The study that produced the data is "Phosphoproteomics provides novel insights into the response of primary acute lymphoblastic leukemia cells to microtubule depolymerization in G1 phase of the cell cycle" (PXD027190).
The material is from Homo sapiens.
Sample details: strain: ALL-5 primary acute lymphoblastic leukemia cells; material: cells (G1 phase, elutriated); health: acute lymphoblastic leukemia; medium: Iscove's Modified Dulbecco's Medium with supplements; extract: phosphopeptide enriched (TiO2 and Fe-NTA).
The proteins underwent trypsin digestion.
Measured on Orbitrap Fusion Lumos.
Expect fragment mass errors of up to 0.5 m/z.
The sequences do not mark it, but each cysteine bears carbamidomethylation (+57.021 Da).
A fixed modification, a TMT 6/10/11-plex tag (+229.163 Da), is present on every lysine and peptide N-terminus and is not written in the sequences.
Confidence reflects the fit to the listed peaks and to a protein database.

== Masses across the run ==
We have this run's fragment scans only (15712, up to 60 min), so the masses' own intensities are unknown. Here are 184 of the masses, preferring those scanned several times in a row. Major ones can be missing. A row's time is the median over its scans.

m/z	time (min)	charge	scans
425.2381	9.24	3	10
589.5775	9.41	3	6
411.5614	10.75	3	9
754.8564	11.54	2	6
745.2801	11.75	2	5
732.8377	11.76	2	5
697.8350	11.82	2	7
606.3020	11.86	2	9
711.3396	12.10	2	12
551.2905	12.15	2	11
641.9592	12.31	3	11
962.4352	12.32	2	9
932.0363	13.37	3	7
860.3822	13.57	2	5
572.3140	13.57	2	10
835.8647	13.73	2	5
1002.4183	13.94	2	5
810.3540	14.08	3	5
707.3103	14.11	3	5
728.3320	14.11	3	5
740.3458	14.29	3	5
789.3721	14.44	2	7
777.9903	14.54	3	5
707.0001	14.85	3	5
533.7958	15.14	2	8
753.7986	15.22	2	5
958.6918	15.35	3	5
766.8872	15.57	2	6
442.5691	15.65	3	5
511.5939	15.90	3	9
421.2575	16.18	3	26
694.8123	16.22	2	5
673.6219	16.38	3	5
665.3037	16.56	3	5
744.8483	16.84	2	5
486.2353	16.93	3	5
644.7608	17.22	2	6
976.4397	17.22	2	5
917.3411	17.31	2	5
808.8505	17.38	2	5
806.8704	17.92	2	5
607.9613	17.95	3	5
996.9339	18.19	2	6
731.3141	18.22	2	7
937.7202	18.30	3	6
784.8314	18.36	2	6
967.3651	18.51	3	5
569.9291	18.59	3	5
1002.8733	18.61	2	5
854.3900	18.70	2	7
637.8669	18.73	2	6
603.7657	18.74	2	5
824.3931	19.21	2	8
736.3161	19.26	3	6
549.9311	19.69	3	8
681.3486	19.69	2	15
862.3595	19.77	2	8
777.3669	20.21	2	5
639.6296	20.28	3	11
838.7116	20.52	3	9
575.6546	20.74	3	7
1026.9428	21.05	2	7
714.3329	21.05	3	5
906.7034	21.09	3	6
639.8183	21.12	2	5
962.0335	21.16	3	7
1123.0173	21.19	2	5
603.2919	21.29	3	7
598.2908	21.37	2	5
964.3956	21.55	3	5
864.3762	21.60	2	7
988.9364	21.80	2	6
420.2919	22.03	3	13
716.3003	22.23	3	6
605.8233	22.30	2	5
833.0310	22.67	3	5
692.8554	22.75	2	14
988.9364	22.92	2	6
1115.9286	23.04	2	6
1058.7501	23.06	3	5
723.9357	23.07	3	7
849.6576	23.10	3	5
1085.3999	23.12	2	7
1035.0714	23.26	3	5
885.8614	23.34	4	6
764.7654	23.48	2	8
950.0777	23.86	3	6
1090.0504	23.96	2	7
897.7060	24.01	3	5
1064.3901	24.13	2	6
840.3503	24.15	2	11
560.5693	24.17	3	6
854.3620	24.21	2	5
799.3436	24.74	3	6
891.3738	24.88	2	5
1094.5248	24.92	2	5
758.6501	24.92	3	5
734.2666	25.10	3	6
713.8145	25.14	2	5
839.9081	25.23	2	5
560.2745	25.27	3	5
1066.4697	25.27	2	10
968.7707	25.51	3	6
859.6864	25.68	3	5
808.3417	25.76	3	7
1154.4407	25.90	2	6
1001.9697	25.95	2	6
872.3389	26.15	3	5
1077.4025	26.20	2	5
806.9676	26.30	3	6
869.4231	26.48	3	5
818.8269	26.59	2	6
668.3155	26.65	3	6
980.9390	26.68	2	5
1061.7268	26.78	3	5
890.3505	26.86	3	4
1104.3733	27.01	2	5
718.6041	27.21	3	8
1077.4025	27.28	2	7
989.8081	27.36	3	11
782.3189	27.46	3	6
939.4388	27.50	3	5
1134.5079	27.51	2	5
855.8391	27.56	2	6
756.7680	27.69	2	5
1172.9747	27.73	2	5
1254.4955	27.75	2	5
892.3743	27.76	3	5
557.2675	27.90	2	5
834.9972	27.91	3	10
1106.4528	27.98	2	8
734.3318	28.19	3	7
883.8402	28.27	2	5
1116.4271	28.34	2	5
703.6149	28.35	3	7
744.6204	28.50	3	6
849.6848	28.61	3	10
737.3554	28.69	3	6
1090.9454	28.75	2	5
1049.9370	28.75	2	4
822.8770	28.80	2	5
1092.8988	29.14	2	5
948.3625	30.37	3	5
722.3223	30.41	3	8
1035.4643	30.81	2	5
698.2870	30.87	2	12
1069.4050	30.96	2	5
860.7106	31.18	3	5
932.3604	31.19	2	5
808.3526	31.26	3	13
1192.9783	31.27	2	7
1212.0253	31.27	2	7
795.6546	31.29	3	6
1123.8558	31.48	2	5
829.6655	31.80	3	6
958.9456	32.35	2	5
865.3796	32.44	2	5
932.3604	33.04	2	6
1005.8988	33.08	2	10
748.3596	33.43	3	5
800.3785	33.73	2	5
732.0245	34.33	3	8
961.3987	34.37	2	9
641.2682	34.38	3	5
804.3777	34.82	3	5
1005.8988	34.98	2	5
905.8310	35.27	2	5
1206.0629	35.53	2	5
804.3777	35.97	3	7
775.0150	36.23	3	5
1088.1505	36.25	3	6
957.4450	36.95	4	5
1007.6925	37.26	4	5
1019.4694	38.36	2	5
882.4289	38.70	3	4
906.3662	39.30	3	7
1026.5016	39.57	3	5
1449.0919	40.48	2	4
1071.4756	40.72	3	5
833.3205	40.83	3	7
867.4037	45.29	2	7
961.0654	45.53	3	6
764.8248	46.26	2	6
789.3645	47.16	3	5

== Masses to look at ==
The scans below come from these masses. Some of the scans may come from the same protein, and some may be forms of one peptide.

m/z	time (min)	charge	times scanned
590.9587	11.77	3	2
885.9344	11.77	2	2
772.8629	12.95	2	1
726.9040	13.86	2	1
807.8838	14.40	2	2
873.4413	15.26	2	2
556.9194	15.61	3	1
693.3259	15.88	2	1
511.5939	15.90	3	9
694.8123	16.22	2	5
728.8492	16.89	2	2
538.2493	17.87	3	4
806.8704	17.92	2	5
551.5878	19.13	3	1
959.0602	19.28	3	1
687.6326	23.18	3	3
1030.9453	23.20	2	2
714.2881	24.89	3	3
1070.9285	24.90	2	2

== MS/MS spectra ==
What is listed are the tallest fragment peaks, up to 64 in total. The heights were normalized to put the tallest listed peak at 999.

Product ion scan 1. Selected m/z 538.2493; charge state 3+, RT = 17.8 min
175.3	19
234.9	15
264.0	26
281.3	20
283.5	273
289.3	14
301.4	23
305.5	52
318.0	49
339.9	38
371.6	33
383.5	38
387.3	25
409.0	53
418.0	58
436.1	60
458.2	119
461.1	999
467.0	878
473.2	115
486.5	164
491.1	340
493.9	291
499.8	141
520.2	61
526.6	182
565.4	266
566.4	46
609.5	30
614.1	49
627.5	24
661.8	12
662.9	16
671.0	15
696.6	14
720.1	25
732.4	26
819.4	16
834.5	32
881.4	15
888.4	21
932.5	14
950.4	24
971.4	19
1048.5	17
Top hit: APQTS[+79.9663]SS[+79.9663]PPPVR, favoured, 75%; alternatively APQTSS[+79.9663]S[+79.9663]PPPVR, outside chance, 20%
Source protein: Serine/arginine repetitive matrix protein 1 (SRRM1, Q8IYB3)
Peaks accounted for, taking the likeliest candidate: y1 = 175.3; y5^2 = 283.5; b1 = 301.4; y6-H3PO4^2 = 318.0; y3 = 371.6; y8^2 = 493.9; b3 = 526.6; y5 = 565.4; y5 isotope = 566.4; b4-H2O = 609.5; b4 = 627.5; b5-H3PO4 = 696.6; b11^2 = 720.1; y6 = 732.4; b7-H3PO4 = 950.4; b7 = 1048.5

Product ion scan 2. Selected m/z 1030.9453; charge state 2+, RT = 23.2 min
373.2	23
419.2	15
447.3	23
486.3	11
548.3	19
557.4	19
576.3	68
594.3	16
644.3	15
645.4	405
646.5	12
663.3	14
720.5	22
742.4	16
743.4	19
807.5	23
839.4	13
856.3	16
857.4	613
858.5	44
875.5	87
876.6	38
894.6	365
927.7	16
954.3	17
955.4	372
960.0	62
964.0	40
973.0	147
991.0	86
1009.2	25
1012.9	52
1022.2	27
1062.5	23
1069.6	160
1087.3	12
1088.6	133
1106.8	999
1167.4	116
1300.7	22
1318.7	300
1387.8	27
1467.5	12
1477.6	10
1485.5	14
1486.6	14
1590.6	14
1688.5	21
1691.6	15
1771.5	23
Top hit: GCES[+79.9663]PDPDSSYALTPR, secure, 99%
Source protein: Isoform 5 of Myocyte-specific enhancer factor 2C (MEF2C, Q06413-5)
Peaks accounted for: y3 = 373.2; a2 = 419.2; b2 = 447.3; y4 = 486.3; a3 = 548.3; y5 = 557.4; b3 = 576.3; b4-H3PO4 = 645.4; b4-H3PO4 isotope = 646.5; y6 = 720.5; b5-H3PO4 = 742.4; y7 = 807.5; b6-H3PO4 = 857.4; b6-H3PO4 isotope = 858.5; y8 = 894.6; b6 = 955.4; precursor-H2O^2 = 1022.2; b8-H3PO4 = 1069.6; y10-H2O = 1088.6; y10 = 1106.8; b8 = 1167.4; y12-H2O = 1300.7; y12 = 1318.7; y13-H3PO4 = 1387.8; b11-H2O = 1486.6

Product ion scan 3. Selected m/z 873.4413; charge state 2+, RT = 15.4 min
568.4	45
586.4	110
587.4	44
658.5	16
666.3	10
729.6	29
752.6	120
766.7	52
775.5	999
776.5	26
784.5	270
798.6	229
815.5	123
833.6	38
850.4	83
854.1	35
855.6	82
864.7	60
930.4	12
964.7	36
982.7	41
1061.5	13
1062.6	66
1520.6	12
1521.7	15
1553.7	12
Top hit: KAAS[+79.9663]PS[+79.9663]PQSVR, favoured, 75%; alternatively KAAS[+79.9663]PSPQS[+79.9663]VR, outside chance, 25%
Source protein: Serine/arginine repetitive matrix protein 1 (SRRM1, Q8IYB3)
Peaks accounted for, taking the likeliest candidate: y5-H2O = 568.4; y5 = 586.4; b1 = 587.4; b2 = 658.5; b3 = 729.6; y7-H3PO4 = 752.6; b4-H3PO4 = 798.6; y7 = 850.4; precursor-H2O^2 = 864.7; y10-H3PO4 = 1061.5; b6-H3PO4 = 1062.6

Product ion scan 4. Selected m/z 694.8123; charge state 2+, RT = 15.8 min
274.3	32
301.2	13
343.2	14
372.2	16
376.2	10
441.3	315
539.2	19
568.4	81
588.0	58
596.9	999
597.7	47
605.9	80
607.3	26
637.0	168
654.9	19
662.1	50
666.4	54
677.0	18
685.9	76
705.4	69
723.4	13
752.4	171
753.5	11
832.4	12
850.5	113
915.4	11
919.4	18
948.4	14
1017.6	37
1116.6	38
Top hit: AAS[+79.9663]PSPQS[+79.9663]VR, probable, 85%; alternatively AAS[+79.9663]PS[+79.9663]PQSVR, outside chance, 15%
Source protein: Serine/arginine repetitive matrix protein 1 (SRRM1, Q8IYB3)
Peaks accounted for, taking the likeliest candidate: y2 = 274.3; y3-H3PO4 = 343.2; y3 or b3-H3PO4 = 441.3; y5-H3PO4 = 568.4; y5 = 666.4; precursor-H2O^2 = 685.9; b5-H2O = 705.4; b5 = 723.4; y7-H3PO4 = 752.4; y7-H3PO4 isotope = 753.5; y7 or b7-H3PO4 = 850.5; y8-H3PO4 = 919.4; b8-H3PO4 = 1017.6; b9-H3PO4 = 1116.6

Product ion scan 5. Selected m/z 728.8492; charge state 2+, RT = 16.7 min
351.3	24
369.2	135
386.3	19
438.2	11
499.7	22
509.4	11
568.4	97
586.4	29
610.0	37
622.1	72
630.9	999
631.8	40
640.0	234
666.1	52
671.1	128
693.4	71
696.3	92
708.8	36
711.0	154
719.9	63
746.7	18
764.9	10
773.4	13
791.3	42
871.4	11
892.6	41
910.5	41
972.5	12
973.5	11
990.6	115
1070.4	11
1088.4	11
Top hit: RLS[+79.9663]PSAS[+79.9663]PPR, probable, 90%; alternatively RLSPS[+79.9663]AS[+79.9663]PPR, outside chance, 5%
Source protein: Serine/arginine repetitive matrix protein 1 (SRRM1, Q8IYB3)
Peaks accounted for, taking the likeliest candidate: y3-H2O = 351.3; y3 = 369.2; b1 = 386.3; y4-H3PO4 = 438.2; y5-H3PO4 = 509.4; b3-H3PO4 = 568.4; y7-H3PO4 = 693.4; precursor-H2O^2 = 719.9; y7 = 791.3; y9-H3PO4 = 973.5; b7-H3PO4 = 990.6; b7-H2O = 1070.4

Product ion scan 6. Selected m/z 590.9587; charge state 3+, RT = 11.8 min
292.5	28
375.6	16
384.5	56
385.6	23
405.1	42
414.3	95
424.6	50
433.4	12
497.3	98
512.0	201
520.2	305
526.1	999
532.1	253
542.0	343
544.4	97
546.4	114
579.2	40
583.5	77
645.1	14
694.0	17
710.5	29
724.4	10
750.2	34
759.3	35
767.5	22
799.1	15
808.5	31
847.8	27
Top hit: RQS[+79.9663]PSPS[+79.9663]TRPIR, outside chance, 30%; alternatively RQSPS[+79.9663]PS[+79.9663]TRPIR, outside chance, 30%; alternatively RQS[+79.9663]PS[+79.9663]PSTRPIR, outside chance, 20%; alternatively RQS[+79.9663]PSPST[+79.9663]RPIR, outside chance, 5%; alternatively another sequence or form, outside chance, 15%
Source protein: Serine/arginine repetitive matrix protein 1 (SRRM1, Q8IYB3)
Peaks accounted for, taking the likeliest candidate: b3-H3PO4^2 = 292.5; b5-H3PO4^2 = 384.5; y10-H2O^3 or y10-NH3^3 = 414.3; y8^2 or b2-NH3 = 497.3; b3-H3PO4 = 583.5; b11-H3PO4^2 = 750.2; b5-H3PO4 = 767.5; y7-H3PO4 = 808.5

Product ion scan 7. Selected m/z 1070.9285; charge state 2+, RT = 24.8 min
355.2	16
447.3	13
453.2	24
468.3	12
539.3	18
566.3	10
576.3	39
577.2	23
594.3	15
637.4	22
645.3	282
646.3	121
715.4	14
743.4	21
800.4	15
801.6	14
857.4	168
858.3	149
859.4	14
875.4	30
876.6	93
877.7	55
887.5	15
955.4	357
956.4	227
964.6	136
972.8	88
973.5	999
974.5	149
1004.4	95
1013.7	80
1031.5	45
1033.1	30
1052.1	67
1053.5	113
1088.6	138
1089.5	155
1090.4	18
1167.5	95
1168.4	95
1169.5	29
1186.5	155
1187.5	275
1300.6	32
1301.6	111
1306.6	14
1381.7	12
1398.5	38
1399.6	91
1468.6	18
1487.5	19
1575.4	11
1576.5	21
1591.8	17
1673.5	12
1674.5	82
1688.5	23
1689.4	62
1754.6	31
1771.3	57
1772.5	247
Against scan 2, this peptide measures about 79.97 Da heavier. Recurring here: scan 2's b2, b3, b6 and b8. Moved by the same mass: that scan's y3 to 453.2, y4 to 566.3, y5 to 637.4, y6 to 800.4, y7 to 887.5.
Top hit: GCES[+79.9663]PDPDSSYALT[+79.9663]PR, secure, 99%
Source protein: Isoform 5 of Myocyte-specific enhancer factor 2C (MEF2C, Q06413-5)
Peaks accounted for: y3-H3PO4 = 355.2; b2 = 447.3; y3 = 453.2; y4-H3PO4 = 468.3; y5-H3PO4 = 539.3; y4 = 566.3; b3 = 576.3; y5 = 637.4; b4-H3PO4 = 645.3; b4-H3PO4 isotope = 646.3; b4 = 743.4; y6 = 800.4; b6-H3PO4 = 857.4; y8-H3PO4 = 876.6; y8-H3PO4 isotope = 877.7; y7 = 887.5; b6 = 955.4; b6 isotope = 956.4; y8 = 974.5; y10-H3PO4 = 1088.6; y9 = 1089.5; y9 isotope = 1090.4; b8 = 1167.5; y10 = 1186.5; y12-H3PO4 = 1300.6; y11 = 1301.6; y12 = 1398.5

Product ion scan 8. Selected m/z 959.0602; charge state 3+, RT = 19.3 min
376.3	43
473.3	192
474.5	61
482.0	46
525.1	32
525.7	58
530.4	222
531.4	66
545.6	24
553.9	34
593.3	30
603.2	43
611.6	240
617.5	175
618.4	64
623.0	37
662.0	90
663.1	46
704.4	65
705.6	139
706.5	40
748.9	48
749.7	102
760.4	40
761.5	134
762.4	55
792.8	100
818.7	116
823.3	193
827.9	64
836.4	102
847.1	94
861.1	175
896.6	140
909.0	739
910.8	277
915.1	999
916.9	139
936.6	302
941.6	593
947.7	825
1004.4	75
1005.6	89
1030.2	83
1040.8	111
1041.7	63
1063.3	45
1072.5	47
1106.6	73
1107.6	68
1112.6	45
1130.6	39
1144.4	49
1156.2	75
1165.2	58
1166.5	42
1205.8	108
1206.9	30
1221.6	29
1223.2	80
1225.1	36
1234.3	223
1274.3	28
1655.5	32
Top hit: not identified

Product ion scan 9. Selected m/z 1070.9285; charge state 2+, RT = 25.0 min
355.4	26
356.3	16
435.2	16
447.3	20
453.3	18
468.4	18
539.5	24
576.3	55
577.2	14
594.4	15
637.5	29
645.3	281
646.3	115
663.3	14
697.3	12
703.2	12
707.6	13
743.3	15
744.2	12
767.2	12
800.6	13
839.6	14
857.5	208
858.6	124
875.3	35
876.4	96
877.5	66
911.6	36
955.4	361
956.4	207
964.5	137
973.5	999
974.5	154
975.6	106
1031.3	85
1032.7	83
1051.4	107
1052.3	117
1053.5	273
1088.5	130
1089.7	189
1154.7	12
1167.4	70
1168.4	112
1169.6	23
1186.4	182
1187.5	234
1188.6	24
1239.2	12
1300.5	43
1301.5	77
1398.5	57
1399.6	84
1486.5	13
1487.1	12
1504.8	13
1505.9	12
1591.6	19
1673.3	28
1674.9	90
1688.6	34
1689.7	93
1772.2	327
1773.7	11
The same precursor as scan 7 and at about the same time. Shared peaks include scan 7's b6, b8, y3, y5, y9, y10, y11 and y12.
Top hit: GCES[+79.9663]PDPDSSYALT[+79.9663]PR, secure, 99%
Source protein: Isoform 5 of Myocyte-specific enhancer factor 2C (MEF2C, Q06413-5)
Peaks accounted for: y3-H3PO4 = 355.4; y3 = 453.3; y4-H3PO4 = 468.4; y5-H3PO4 = 539.5; b3 = 576.3; b3 isotope = 577.2; y5 = 637.5; b4-H3PO4 = 645.3; b4-H3PO4 isotope = 646.3; b6-H3PO4 = 857.5; b6-H3PO4 isotope = 858.6; y8-H3PO4 = 876.4; y8-H3PO4 isotope = 877.5; b6 = 955.4; b6 isotope = 956.4; b7 = 1052.3; y10-H3PO4 = 1088.5; y9 = 1089.7; b8 = 1167.4; y10 = 1186.4; y12-H3PO4 = 1300.5; y11 = 1301.5; y12 = 1398.5; b13 = 1688.6

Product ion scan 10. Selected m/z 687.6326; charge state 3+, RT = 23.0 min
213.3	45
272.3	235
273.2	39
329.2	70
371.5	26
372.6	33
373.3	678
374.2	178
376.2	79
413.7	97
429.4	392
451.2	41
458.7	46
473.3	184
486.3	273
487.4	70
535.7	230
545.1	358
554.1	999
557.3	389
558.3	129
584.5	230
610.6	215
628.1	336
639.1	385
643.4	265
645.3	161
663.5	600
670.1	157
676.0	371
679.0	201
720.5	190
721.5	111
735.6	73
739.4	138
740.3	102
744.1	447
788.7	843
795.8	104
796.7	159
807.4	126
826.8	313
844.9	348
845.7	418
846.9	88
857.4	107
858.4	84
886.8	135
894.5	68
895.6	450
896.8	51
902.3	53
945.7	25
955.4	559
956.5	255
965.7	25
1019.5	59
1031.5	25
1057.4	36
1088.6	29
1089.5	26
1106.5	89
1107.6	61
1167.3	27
Same neutral mass as scan 2, at another charge and at about the same time. The peaks in common include scan 2's b8, y3, y4, y5, y6, y7, y8 and y10.
Top hit: GCES[+79.9663]PDPDSSYALTPR, secure, 99%
Source protein: Isoform 5 of Myocyte-specific enhancer factor 2C (MEF2C, Q06413-5)
Peaks accounted for: y2 = 272.3; y3 = 373.3; y3 isotope = 374.2; y4 = 486.3; y4 isotope = 487.4; b8-H3PO4^2 = 535.7; y10^2 = 554.1; y5 = 557.3; y5 isotope = 558.3; b8^2 = 584.5; b9^2 = 628.1; b4-H3PO4 = 645.3; y6 = 720.5; y6 isotope = 721.5; b12-H3PO4^2 = 739.4; b12^2 = 788.7; b13-H3PO4^2 = 795.8; y7 = 807.4; b13^2 = 844.9; b6-H3PO4 = 857.4; y8 = 894.5; b14^2 = 895.6; b6 = 955.4; b6 isotope = 956.5; y10-H2O = 1088.6; y10 = 1106.5; y10 isotope = 1107.6; b8 = 1167.3

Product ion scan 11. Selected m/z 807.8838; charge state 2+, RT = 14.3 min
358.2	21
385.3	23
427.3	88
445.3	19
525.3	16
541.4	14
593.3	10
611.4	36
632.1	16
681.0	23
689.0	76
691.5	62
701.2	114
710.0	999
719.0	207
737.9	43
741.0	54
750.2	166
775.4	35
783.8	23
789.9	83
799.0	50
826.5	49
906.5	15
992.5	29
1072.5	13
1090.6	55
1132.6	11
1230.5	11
Top hit: QS[+79.9663]PS[+79.9663]PSTRPIR, uncertain, 45%; alternatively QS[+79.9663]PSPS[+79.9663]TRPIR, outside chance, 25%; alternatively QSPS[+79.9663]PS[+79.9663]TRPIR, outside chance, 10%; alternatively another sequence or form, outside chance, 20%
Source protein: Serine/arginine repetitive matrix protein 1 (SRRM1, Q8IYB3)
Peaks accounted for, taking the likeliest candidate: b1 = 358.2; y3 = 385.3; b2-H3PO4 = 427.3; b2 = 525.3; y4 = 541.4; b4-H3PO4 = 691.5; precursor-H2O^2 = 799.0; y7 = 826.5; y9-H3PO4 = 992.5; y9-H2O = 1072.5; y9 = 1090.6; b8-H3PO4 = 1132.6; b8 = 1230.5

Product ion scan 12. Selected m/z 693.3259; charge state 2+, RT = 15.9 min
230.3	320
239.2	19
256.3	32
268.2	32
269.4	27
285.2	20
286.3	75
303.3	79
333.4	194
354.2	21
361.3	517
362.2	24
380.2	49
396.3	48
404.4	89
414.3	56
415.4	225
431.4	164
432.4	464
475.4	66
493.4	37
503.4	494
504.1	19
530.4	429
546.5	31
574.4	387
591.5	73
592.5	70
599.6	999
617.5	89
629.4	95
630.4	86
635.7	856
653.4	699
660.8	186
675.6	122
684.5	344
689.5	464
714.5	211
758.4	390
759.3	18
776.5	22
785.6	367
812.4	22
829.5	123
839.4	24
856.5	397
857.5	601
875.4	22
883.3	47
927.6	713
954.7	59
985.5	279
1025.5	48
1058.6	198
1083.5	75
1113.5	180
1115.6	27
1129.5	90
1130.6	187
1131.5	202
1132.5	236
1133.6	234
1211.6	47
Top hit: MAAADS[+79.9663]VQQR, secure, 99%
Source protein: Serine/arginine repetitive matrix protein 1 (SRRM1, Q8IYB3)
Peaks accounted for: y2-H2O = 285.2; y2-NH3 = 286.3; y2 = 303.3; a1 = 333.4; b1 = 361.3; b1 isotope = 362.2; a2 = 404.4; b2-NH3 = 415.4; y3 = 431.4; b2 = 432.4; a3 = 475.4; b3 = 503.4; y4 = 530.4; a4 = 546.5; b4 = 574.4; precursor-H2O^2 = 684.5; b5 = 689.5; y6-H3PO4 = 714.5; b6-H3PO4 = 758.4; b6-H3PO4 isotope = 759.3; y7-H3PO4 = 785.6; y6 = 812.4; b6-NH3 = 839.4; b6 = 856.5; b7-H3PO4 = 857.5; y7 = 883.3; y9-H3PO4 = 927.6; b8-H3PO4 = 985.5; y9 = 1025.5; b8 = 1083.5; b9 = 1211.6

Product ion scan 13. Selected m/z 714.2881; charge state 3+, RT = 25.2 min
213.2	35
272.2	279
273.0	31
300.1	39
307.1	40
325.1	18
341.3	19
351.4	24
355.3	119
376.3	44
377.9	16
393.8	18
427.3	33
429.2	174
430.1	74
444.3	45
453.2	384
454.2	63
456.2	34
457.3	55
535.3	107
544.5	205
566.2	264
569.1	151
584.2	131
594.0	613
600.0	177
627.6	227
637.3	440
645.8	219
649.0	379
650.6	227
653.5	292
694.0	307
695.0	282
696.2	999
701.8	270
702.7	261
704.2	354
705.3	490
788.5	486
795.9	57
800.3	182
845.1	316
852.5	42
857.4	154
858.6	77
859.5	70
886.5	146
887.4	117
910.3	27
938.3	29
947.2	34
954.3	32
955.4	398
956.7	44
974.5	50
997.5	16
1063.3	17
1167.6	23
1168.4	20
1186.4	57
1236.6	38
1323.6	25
Same neutral mass as scan 7, in a different charge state and at about the same time. Recurring here: scan 7's b8, y3, y4, y5, y6, y7, y8 and y10.
Top hit: GCES[+79.9663]PDPDSSYALT[+79.9663]PR, secure, 99%
Source protein: Isoform 5 of Myocyte-specific enhancer factor 2C (MEF2C, Q06413-5)
Peaks accounted for: y2 = 272.2; y3-H3PO4 = 355.3; b2-H2O = 429.2; y7^2 = 444.3; y3 = 453.2; y3 isotope = 454.2; b8-H3PO4^2 = 535.3; y4 = 566.2; b8^2 = 584.2; y10^2 = 594.0; b9^2 = 627.6; y5 = 637.3; b11-H3PO4^2 = 704.2; b12^2 = 788.5; b13-H3PO4^2 = 795.9; y6 = 800.3; b13^2 = 845.1; b6-H3PO4 = 857.4; b6-H3PO4 isotope = 858.6; b14-H3PO4^2 = 886.5; y7 = 887.4; b7-H3PO4 = 954.3; b6 = 955.4; y8 = 974.5; b8 = 1167.6; b8 isotope = 1168.4; y10 = 1186.4

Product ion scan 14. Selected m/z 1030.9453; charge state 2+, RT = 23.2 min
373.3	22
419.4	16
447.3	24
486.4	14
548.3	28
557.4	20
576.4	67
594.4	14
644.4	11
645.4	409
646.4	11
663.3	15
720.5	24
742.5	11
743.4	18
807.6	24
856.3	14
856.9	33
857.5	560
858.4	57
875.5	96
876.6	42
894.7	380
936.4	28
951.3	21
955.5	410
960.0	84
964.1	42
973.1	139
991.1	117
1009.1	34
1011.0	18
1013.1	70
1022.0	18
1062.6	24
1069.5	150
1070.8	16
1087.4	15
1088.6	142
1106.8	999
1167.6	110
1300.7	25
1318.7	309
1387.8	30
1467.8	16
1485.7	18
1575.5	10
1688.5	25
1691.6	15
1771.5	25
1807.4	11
The same precursor as scan 2 and at about the same time. The peaks in common include scan 2's y3, y4, y5, y6, y7, y8, y10 and y12.
Top hit: GCES[+79.9663]PDPDSSYALTPR, secure, 99%
Source protein: Isoform 5 of Myocyte-specific enhancer factor 2C (MEF2C, Q06413-5)
Peaks accounted for: y3 = 373.3; b2 = 447.3; y4 = 486.4; a3 = 548.3; y5 = 557.4; b3 = 576.4; b4-H3PO4 = 645.4; b4-H3PO4 isotope = 646.4; y6 = 720.5; b5-H3PO4 = 742.5; y7 = 807.6; b6-H3PO4 = 857.5; b6-H3PO4 isotope = 858.4; y8 = 894.7; b6 = 955.5; b8-H3PO4 = 1069.5; y10-H2O = 1088.6; y10 = 1106.8; b8 = 1167.6; y12-H2O = 1300.7; y12 = 1318.7; y13-H3PO4 = 1387.8; b13 = 1688.5

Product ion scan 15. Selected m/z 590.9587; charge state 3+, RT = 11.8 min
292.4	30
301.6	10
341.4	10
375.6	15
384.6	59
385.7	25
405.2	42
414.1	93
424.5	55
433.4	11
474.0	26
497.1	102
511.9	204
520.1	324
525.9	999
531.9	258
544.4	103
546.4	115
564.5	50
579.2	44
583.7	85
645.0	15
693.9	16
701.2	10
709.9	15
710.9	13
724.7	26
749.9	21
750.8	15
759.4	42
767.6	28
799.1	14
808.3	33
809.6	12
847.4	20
Top hit: RQS[+79.9663]PS[+79.9663]PSTRPIR, uncertain, 60%; alternatively RQS[+79.9663]PSPS[+79.9663]TRPIR, outside chance, 15%; alternatively RQSPS[+79.9663]PS[+79.9663]TRPIR, outside chance, 5%; alternatively another sequence or form, outside chance, 20%
Source protein: Serine/arginine repetitive matrix protein 1 (SRRM1, Q8IYB3)
Peaks accounted for, taking the likeliest candidate: b3-H3PO4^2 = 292.4; y7^2 or y10-H2O^3 = 414.1; b5-H3PO4^2 = 424.5; y8^2 or y9-H3PO4^2 = 497.1; b11-H3PO4^2 = 749.9; b5-H3PO4 = 847.4

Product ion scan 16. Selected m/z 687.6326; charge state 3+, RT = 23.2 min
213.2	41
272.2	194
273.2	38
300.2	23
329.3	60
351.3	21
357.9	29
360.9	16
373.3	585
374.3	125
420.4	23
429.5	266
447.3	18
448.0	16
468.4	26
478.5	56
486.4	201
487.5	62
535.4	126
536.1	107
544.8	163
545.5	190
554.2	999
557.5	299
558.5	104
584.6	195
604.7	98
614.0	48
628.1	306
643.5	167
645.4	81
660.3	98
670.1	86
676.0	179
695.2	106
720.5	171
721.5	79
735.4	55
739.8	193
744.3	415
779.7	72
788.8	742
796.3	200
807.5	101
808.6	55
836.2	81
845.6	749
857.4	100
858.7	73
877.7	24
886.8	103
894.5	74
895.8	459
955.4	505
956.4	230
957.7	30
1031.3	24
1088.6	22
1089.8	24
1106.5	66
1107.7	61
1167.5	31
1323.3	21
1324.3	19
The same precursor as scan 10 and at about the same time. Shared peaks include that scan's y3, y4, y5, y6, y7, y8, y10 and y10^2.
Top hit: GCES[+79.9663]PDPDSSYALTPR, secure, 99%
Source protein: Isoform 5 of Myocyte-specific enhancer factor 2C (MEF2C, Q06413-5)
Peaks accounted for: y2 = 272.2; y3 = 373.3; y3 isotope = 374.3; b2 = 447.3; y4-H2O = 468.4; y4 = 486.4; y4 isotope = 487.5; b8-H3PO4^2 = 535.4; y10-H2O^2 = 544.8; y10^2 = 554.2; y5 = 557.5; y5 isotope = 558.5; b8^2 = 584.6; b9^2 = 628.1; b4-H3PO4 = 645.4; y12^2 = 660.3; y6 = 720.5; y6 isotope = 721.5; b12-H3PO4^2 = 739.8; b12^2 = 788.8; b13-H3PO4^2 = 796.3; y7 = 807.5; y7 isotope = 808.6; b6-H3PO4 = 857.4; y8 = 894.5; b14^2 = 895.8; b6 = 955.4; b6 isotope = 956.4; y10-H2O = 1088.6; y10 = 1106.5; b8 = 1167.5

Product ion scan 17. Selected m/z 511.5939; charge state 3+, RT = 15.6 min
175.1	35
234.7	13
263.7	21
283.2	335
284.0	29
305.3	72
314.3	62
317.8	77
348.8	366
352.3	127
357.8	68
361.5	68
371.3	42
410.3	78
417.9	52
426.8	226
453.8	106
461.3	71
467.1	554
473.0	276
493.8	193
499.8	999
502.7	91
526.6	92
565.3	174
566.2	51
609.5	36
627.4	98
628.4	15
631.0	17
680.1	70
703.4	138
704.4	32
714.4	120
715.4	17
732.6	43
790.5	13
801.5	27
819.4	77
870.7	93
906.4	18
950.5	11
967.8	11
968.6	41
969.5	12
Top hit: APQTSSS[+79.9663]PPPVR, secure, 98%
Source protein: Serine/arginine repetitive matrix protein 1 (SRRM1, Q8IYB3)
Peaks accounted for: y1 = 175.1; y5^2 = 283.2; b4^2 = 314.3; y6-H3PO4^2 = 317.8; y7-H3PO4^2 = 361.5; y3 = 371.3; y7^2 = 410.3; y8^2 = 453.8; y5 = 565.3; y5 isotope = 566.2; b4 = 627.4; b4 isotope = 628.4; b11^2 = 680.1; b5 = 714.4; b5 isotope = 715.4; b6 = 801.5; y7 = 819.4; y8 = 906.4; b7 = 968.6; b7 isotope = 969.5

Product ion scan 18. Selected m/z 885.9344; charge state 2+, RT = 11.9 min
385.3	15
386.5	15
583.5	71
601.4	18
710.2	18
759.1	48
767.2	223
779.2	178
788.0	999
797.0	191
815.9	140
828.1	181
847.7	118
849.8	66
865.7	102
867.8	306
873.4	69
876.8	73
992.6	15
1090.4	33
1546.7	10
Top hit: RQS[+79.9663]PS[+79.9663]PSTRPIR, uncertain, 60%; alternatively RQS[+79.9663]PSPS[+79.9663]TRPIR, outside chance, 20%; alternatively another sequence or form, outside chance, 20%
Source protein: Serine/arginine repetitive matrix protein 1 (SRRM1, Q8IYB3), if the peptide is right
Peaks accounted for, taking the likeliest candidate: y3 = 385.3; b1 = 386.5; b3-H3PO4 = 583.5; b5-H3PO4 = 847.7; precursor-H2O^2 = 876.8; y9-H3PO4 = 992.6; y9 = 1090.4

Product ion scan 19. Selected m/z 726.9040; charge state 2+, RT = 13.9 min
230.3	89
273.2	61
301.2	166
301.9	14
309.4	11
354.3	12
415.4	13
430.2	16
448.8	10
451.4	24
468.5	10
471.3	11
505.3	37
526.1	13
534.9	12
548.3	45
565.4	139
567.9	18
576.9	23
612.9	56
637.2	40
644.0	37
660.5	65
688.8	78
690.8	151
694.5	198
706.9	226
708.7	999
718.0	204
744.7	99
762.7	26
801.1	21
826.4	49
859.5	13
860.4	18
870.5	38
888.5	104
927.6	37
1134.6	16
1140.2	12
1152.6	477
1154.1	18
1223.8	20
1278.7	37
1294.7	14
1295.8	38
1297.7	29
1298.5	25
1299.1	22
Against scan 17, the neutral mass is about 79.97 Da lighter. The peaks in common include scan 17's y5. Moved by the same mass: scan 17's b7 to 888.5, y8 to 826.4.
Top hit: APQTSSSPPPVR, secure, 99%
Source protein: Serine/arginine repetitive matrix protein 1 (SRRM1, Q8IYB3)
Peaks accounted for: a1 = 273.2; b1 = 301.2; y4-NH3 = 451.4; y5-NH3 = 548.3; y5 = 565.4; y11^2 = 576.9; precursor-H2O^2 = 718.0; y8 = 826.4; b7-H2O = 870.5; b7 = 888.5; y9 = 927.6; y11-H2O = 1134.6; y11 = 1152.6; b11 = 1278.7

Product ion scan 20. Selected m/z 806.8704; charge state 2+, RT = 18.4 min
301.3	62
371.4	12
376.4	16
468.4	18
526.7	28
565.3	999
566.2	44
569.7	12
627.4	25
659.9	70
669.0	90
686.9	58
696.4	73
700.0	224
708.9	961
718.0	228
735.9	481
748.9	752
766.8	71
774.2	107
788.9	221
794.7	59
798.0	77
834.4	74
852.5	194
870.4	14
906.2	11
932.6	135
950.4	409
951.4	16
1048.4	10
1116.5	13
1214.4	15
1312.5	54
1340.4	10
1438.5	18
Against scan 17, this peptide measures about 79.97 Da heavier. The peaks in common include that scan's b4 and y5. Moved by the same mass: scan 17's b7 to 1048.4.
Top hit: APQTS[+79.9663]SS[+79.9663]PPPVR, favoured, 70%; alternatively APQTSS[+79.9663]S[+79.9663]PPPVR, outside chance, 10%; alternatively APQTS[+79.9663]S[+79.9663]SPPPVR, outside chance, 10%; alternatively APQT[+79.9663]SSS[+79.9663]PPPVR, outside chance, 5%
Source protein: Serine/arginine repetitive matrix protein 1 (SRRM1, Q8IYB3)
Peaks accounted for, taking the likeliest candidate: b1 = 301.3; y4 = 468.4; y5 = 565.3; y5 isotope = 566.2; b4 = 627.4; b5-H3PO4 = 696.4; precursor-H2O^2 = 798.0; b7-H3PO4 = 950.4; b7-H3PO4 isotope = 951.4; b7 = 1048.4; y11 = 1312.5

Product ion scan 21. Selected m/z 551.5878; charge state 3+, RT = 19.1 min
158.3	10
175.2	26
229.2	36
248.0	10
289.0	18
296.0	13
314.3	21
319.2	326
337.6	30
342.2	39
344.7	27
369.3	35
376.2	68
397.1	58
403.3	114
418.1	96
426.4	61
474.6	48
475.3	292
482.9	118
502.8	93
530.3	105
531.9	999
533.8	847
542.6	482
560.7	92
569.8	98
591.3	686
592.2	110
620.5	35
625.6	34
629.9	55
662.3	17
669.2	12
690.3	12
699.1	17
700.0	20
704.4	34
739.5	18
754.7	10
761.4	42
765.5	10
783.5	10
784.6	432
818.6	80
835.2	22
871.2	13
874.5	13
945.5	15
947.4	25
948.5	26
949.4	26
Top hit: S[+79.9663]PPPM[+15.9949]NLGMNNR, secure, 99%
Source protein: Isoform 5 of Myocyte-specific enhancer factor 2C (MEF2C, Q06413-5) (or a close relative)
Peaks accounted for: y1 = 175.2; b1 = 397.1; y3 = 403.3; b5^2 = 418.1; b6-H3PO4^2 = 426.4; b6^2 = 475.3; b7-H3PO4^2 = 482.9; y9^2 or b7^2 = 531.9; b8^2 = 560.7; y5 or b3 = 591.3; y6 = 704.4; y7 = 818.6; b5 = 835.2

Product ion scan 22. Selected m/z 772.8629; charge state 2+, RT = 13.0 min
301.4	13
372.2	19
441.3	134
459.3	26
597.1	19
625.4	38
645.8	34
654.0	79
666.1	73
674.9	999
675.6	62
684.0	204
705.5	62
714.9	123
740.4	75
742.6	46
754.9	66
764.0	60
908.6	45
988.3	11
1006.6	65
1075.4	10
Top hit: AAS[+79.9663]PS[+79.9663]PQSVRR, favoured, 70%; alternatively AAS[+79.9663]PSPQS[+79.9663]VRR, outside chance, 15%; alternatively AASPS[+79.9663]PQS[+79.9663]VRR, outside chance, 10%
Source protein: Serine/arginine repetitive matrix protein 1 (SRRM1, Q8IYB3)
Peaks accounted for, taking the likeliest candidate: b1 = 301.4; b3-H3PO4 = 441.3; b5-H3PO4 = 705.5; y6 = 742.6; precursor-H2O^2 = 764.0; y8-H3PO4 = 908.6; y8 = 1006.6

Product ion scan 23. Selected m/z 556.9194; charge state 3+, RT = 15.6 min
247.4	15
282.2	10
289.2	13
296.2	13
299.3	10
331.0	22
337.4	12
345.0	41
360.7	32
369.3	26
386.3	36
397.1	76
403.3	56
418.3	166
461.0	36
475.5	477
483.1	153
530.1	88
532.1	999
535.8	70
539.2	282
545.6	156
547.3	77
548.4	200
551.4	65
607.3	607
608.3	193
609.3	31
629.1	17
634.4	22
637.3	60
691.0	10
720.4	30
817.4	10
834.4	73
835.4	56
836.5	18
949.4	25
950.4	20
Relative to scan 21, the neutral mass is about 15.99 Da heavier. Recurring here: scan 21's b1, b5, b6^2 and y3. Moved by the same mass: that scan's y6 to 720.4, y7 to 834.4.
Top hit: S[+79.9663]PPPM[+15.9949]NLGM[+15.9949]NNR, secure, 99%
Source protein: Isoform 5 of Myocyte-specific enhancer factor 2C (MEF2C, Q06413-5) (or a close relative)
Peaks accounted for: y2 = 289.2; y6^2 = 360.7; y3-NH3 = 386.3; b1 = 397.1; y3 = 403.3; b6^2 = 475.5; b7-H3PO4^2 = 483.1; b7^2 = 532.1; y5 = 607.3; y5 isotope = 608.3; y6 = 720.4; y7 = 834.4; b5 = 835.4; b5 isotope = 836.5; b6 = 949.4

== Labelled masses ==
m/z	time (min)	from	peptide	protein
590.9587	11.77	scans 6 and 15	RQS[+79.9663]PS[+79.9663]PSTRPIR (site uncertain)	SRRM1
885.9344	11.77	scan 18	RQS[+79.9663]PS[+79.9663]PSTRPIR (uncertain)	SRRM1, if the peptide is right
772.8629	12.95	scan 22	AAS[+79.9663]PS[+79.9663]PQSVRR (site uncertain)	SRRM1
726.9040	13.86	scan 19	APQTSSSPPPVR	SRRM1
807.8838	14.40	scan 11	QS[+79.9663]PS[+79.9663]PSTRPIR (site uncertain)	SRRM1
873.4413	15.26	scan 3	KAAS[+79.9663]PS[+79.9663]PQSVR (site uncertain)	SRRM1
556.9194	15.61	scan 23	S[+79.9663]PPPM[+15.9949]NLGM[+15.9949]NNR	MEF2C (or a close relative)
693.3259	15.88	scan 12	MAAADS[+79.9663]VQQR	SRRM1
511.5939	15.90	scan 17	APQTSSS[+79.9663]PPPVR	SRRM1
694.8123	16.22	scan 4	AAS[+79.9663]PSPQS[+79.9663]VR (site uncertain)	SRRM1
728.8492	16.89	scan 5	RLS[+79.9663]PSAS[+79.9663]PPR (site uncertain)	SRRM1
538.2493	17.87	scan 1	APQTS[+79.9663]SS[+79.9663]PPPVR (site uncertain)	SRRM1
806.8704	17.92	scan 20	APQTS[+79.9663]SS[+79.9663]PPPVR (site uncertain)	SRRM1
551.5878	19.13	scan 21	S[+79.9663]PPPM[+15.9949]NLGMNNR	MEF2C (or a close relative)
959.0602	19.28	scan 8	unknown	-
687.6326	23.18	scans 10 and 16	GCES[+79.9663]PDPDSSYALTPR	MEF2C
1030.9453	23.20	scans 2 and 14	GCES[+79.9663]PDPDSSYALTPR	MEF2C
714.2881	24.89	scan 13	GCES[+79.9663]PDPDSSYALT[+79.9663]PR	MEF2C
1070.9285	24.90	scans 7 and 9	GCES[+79.9663]PDPDSSYALT[+79.9663]PR	MEF2C

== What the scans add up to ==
- Scans 1, 3, 4, 5, 6, 11, 12, 15, 17, 19, 20 and 22: 8 peptides of Serine/arginine repetitive matrix protein 1 (SRRM1, Q8IYB3). These scans cover residues 387-396, 473-482, 690-701, 711-722 and 735-746 of its 904 residues. Scan 18 may belong here too.
- Scans 2, 7, 9, 10, 13, 14, 16, 21 and 23: 2 peptides of Isoform 5 of Myocyte-specific enhancer factor 2C (MEF2C, Q06413-5). These scans cover residues 115-130 and 258-269 of its 483 residues. 1 of the peptides could also come from a close relative.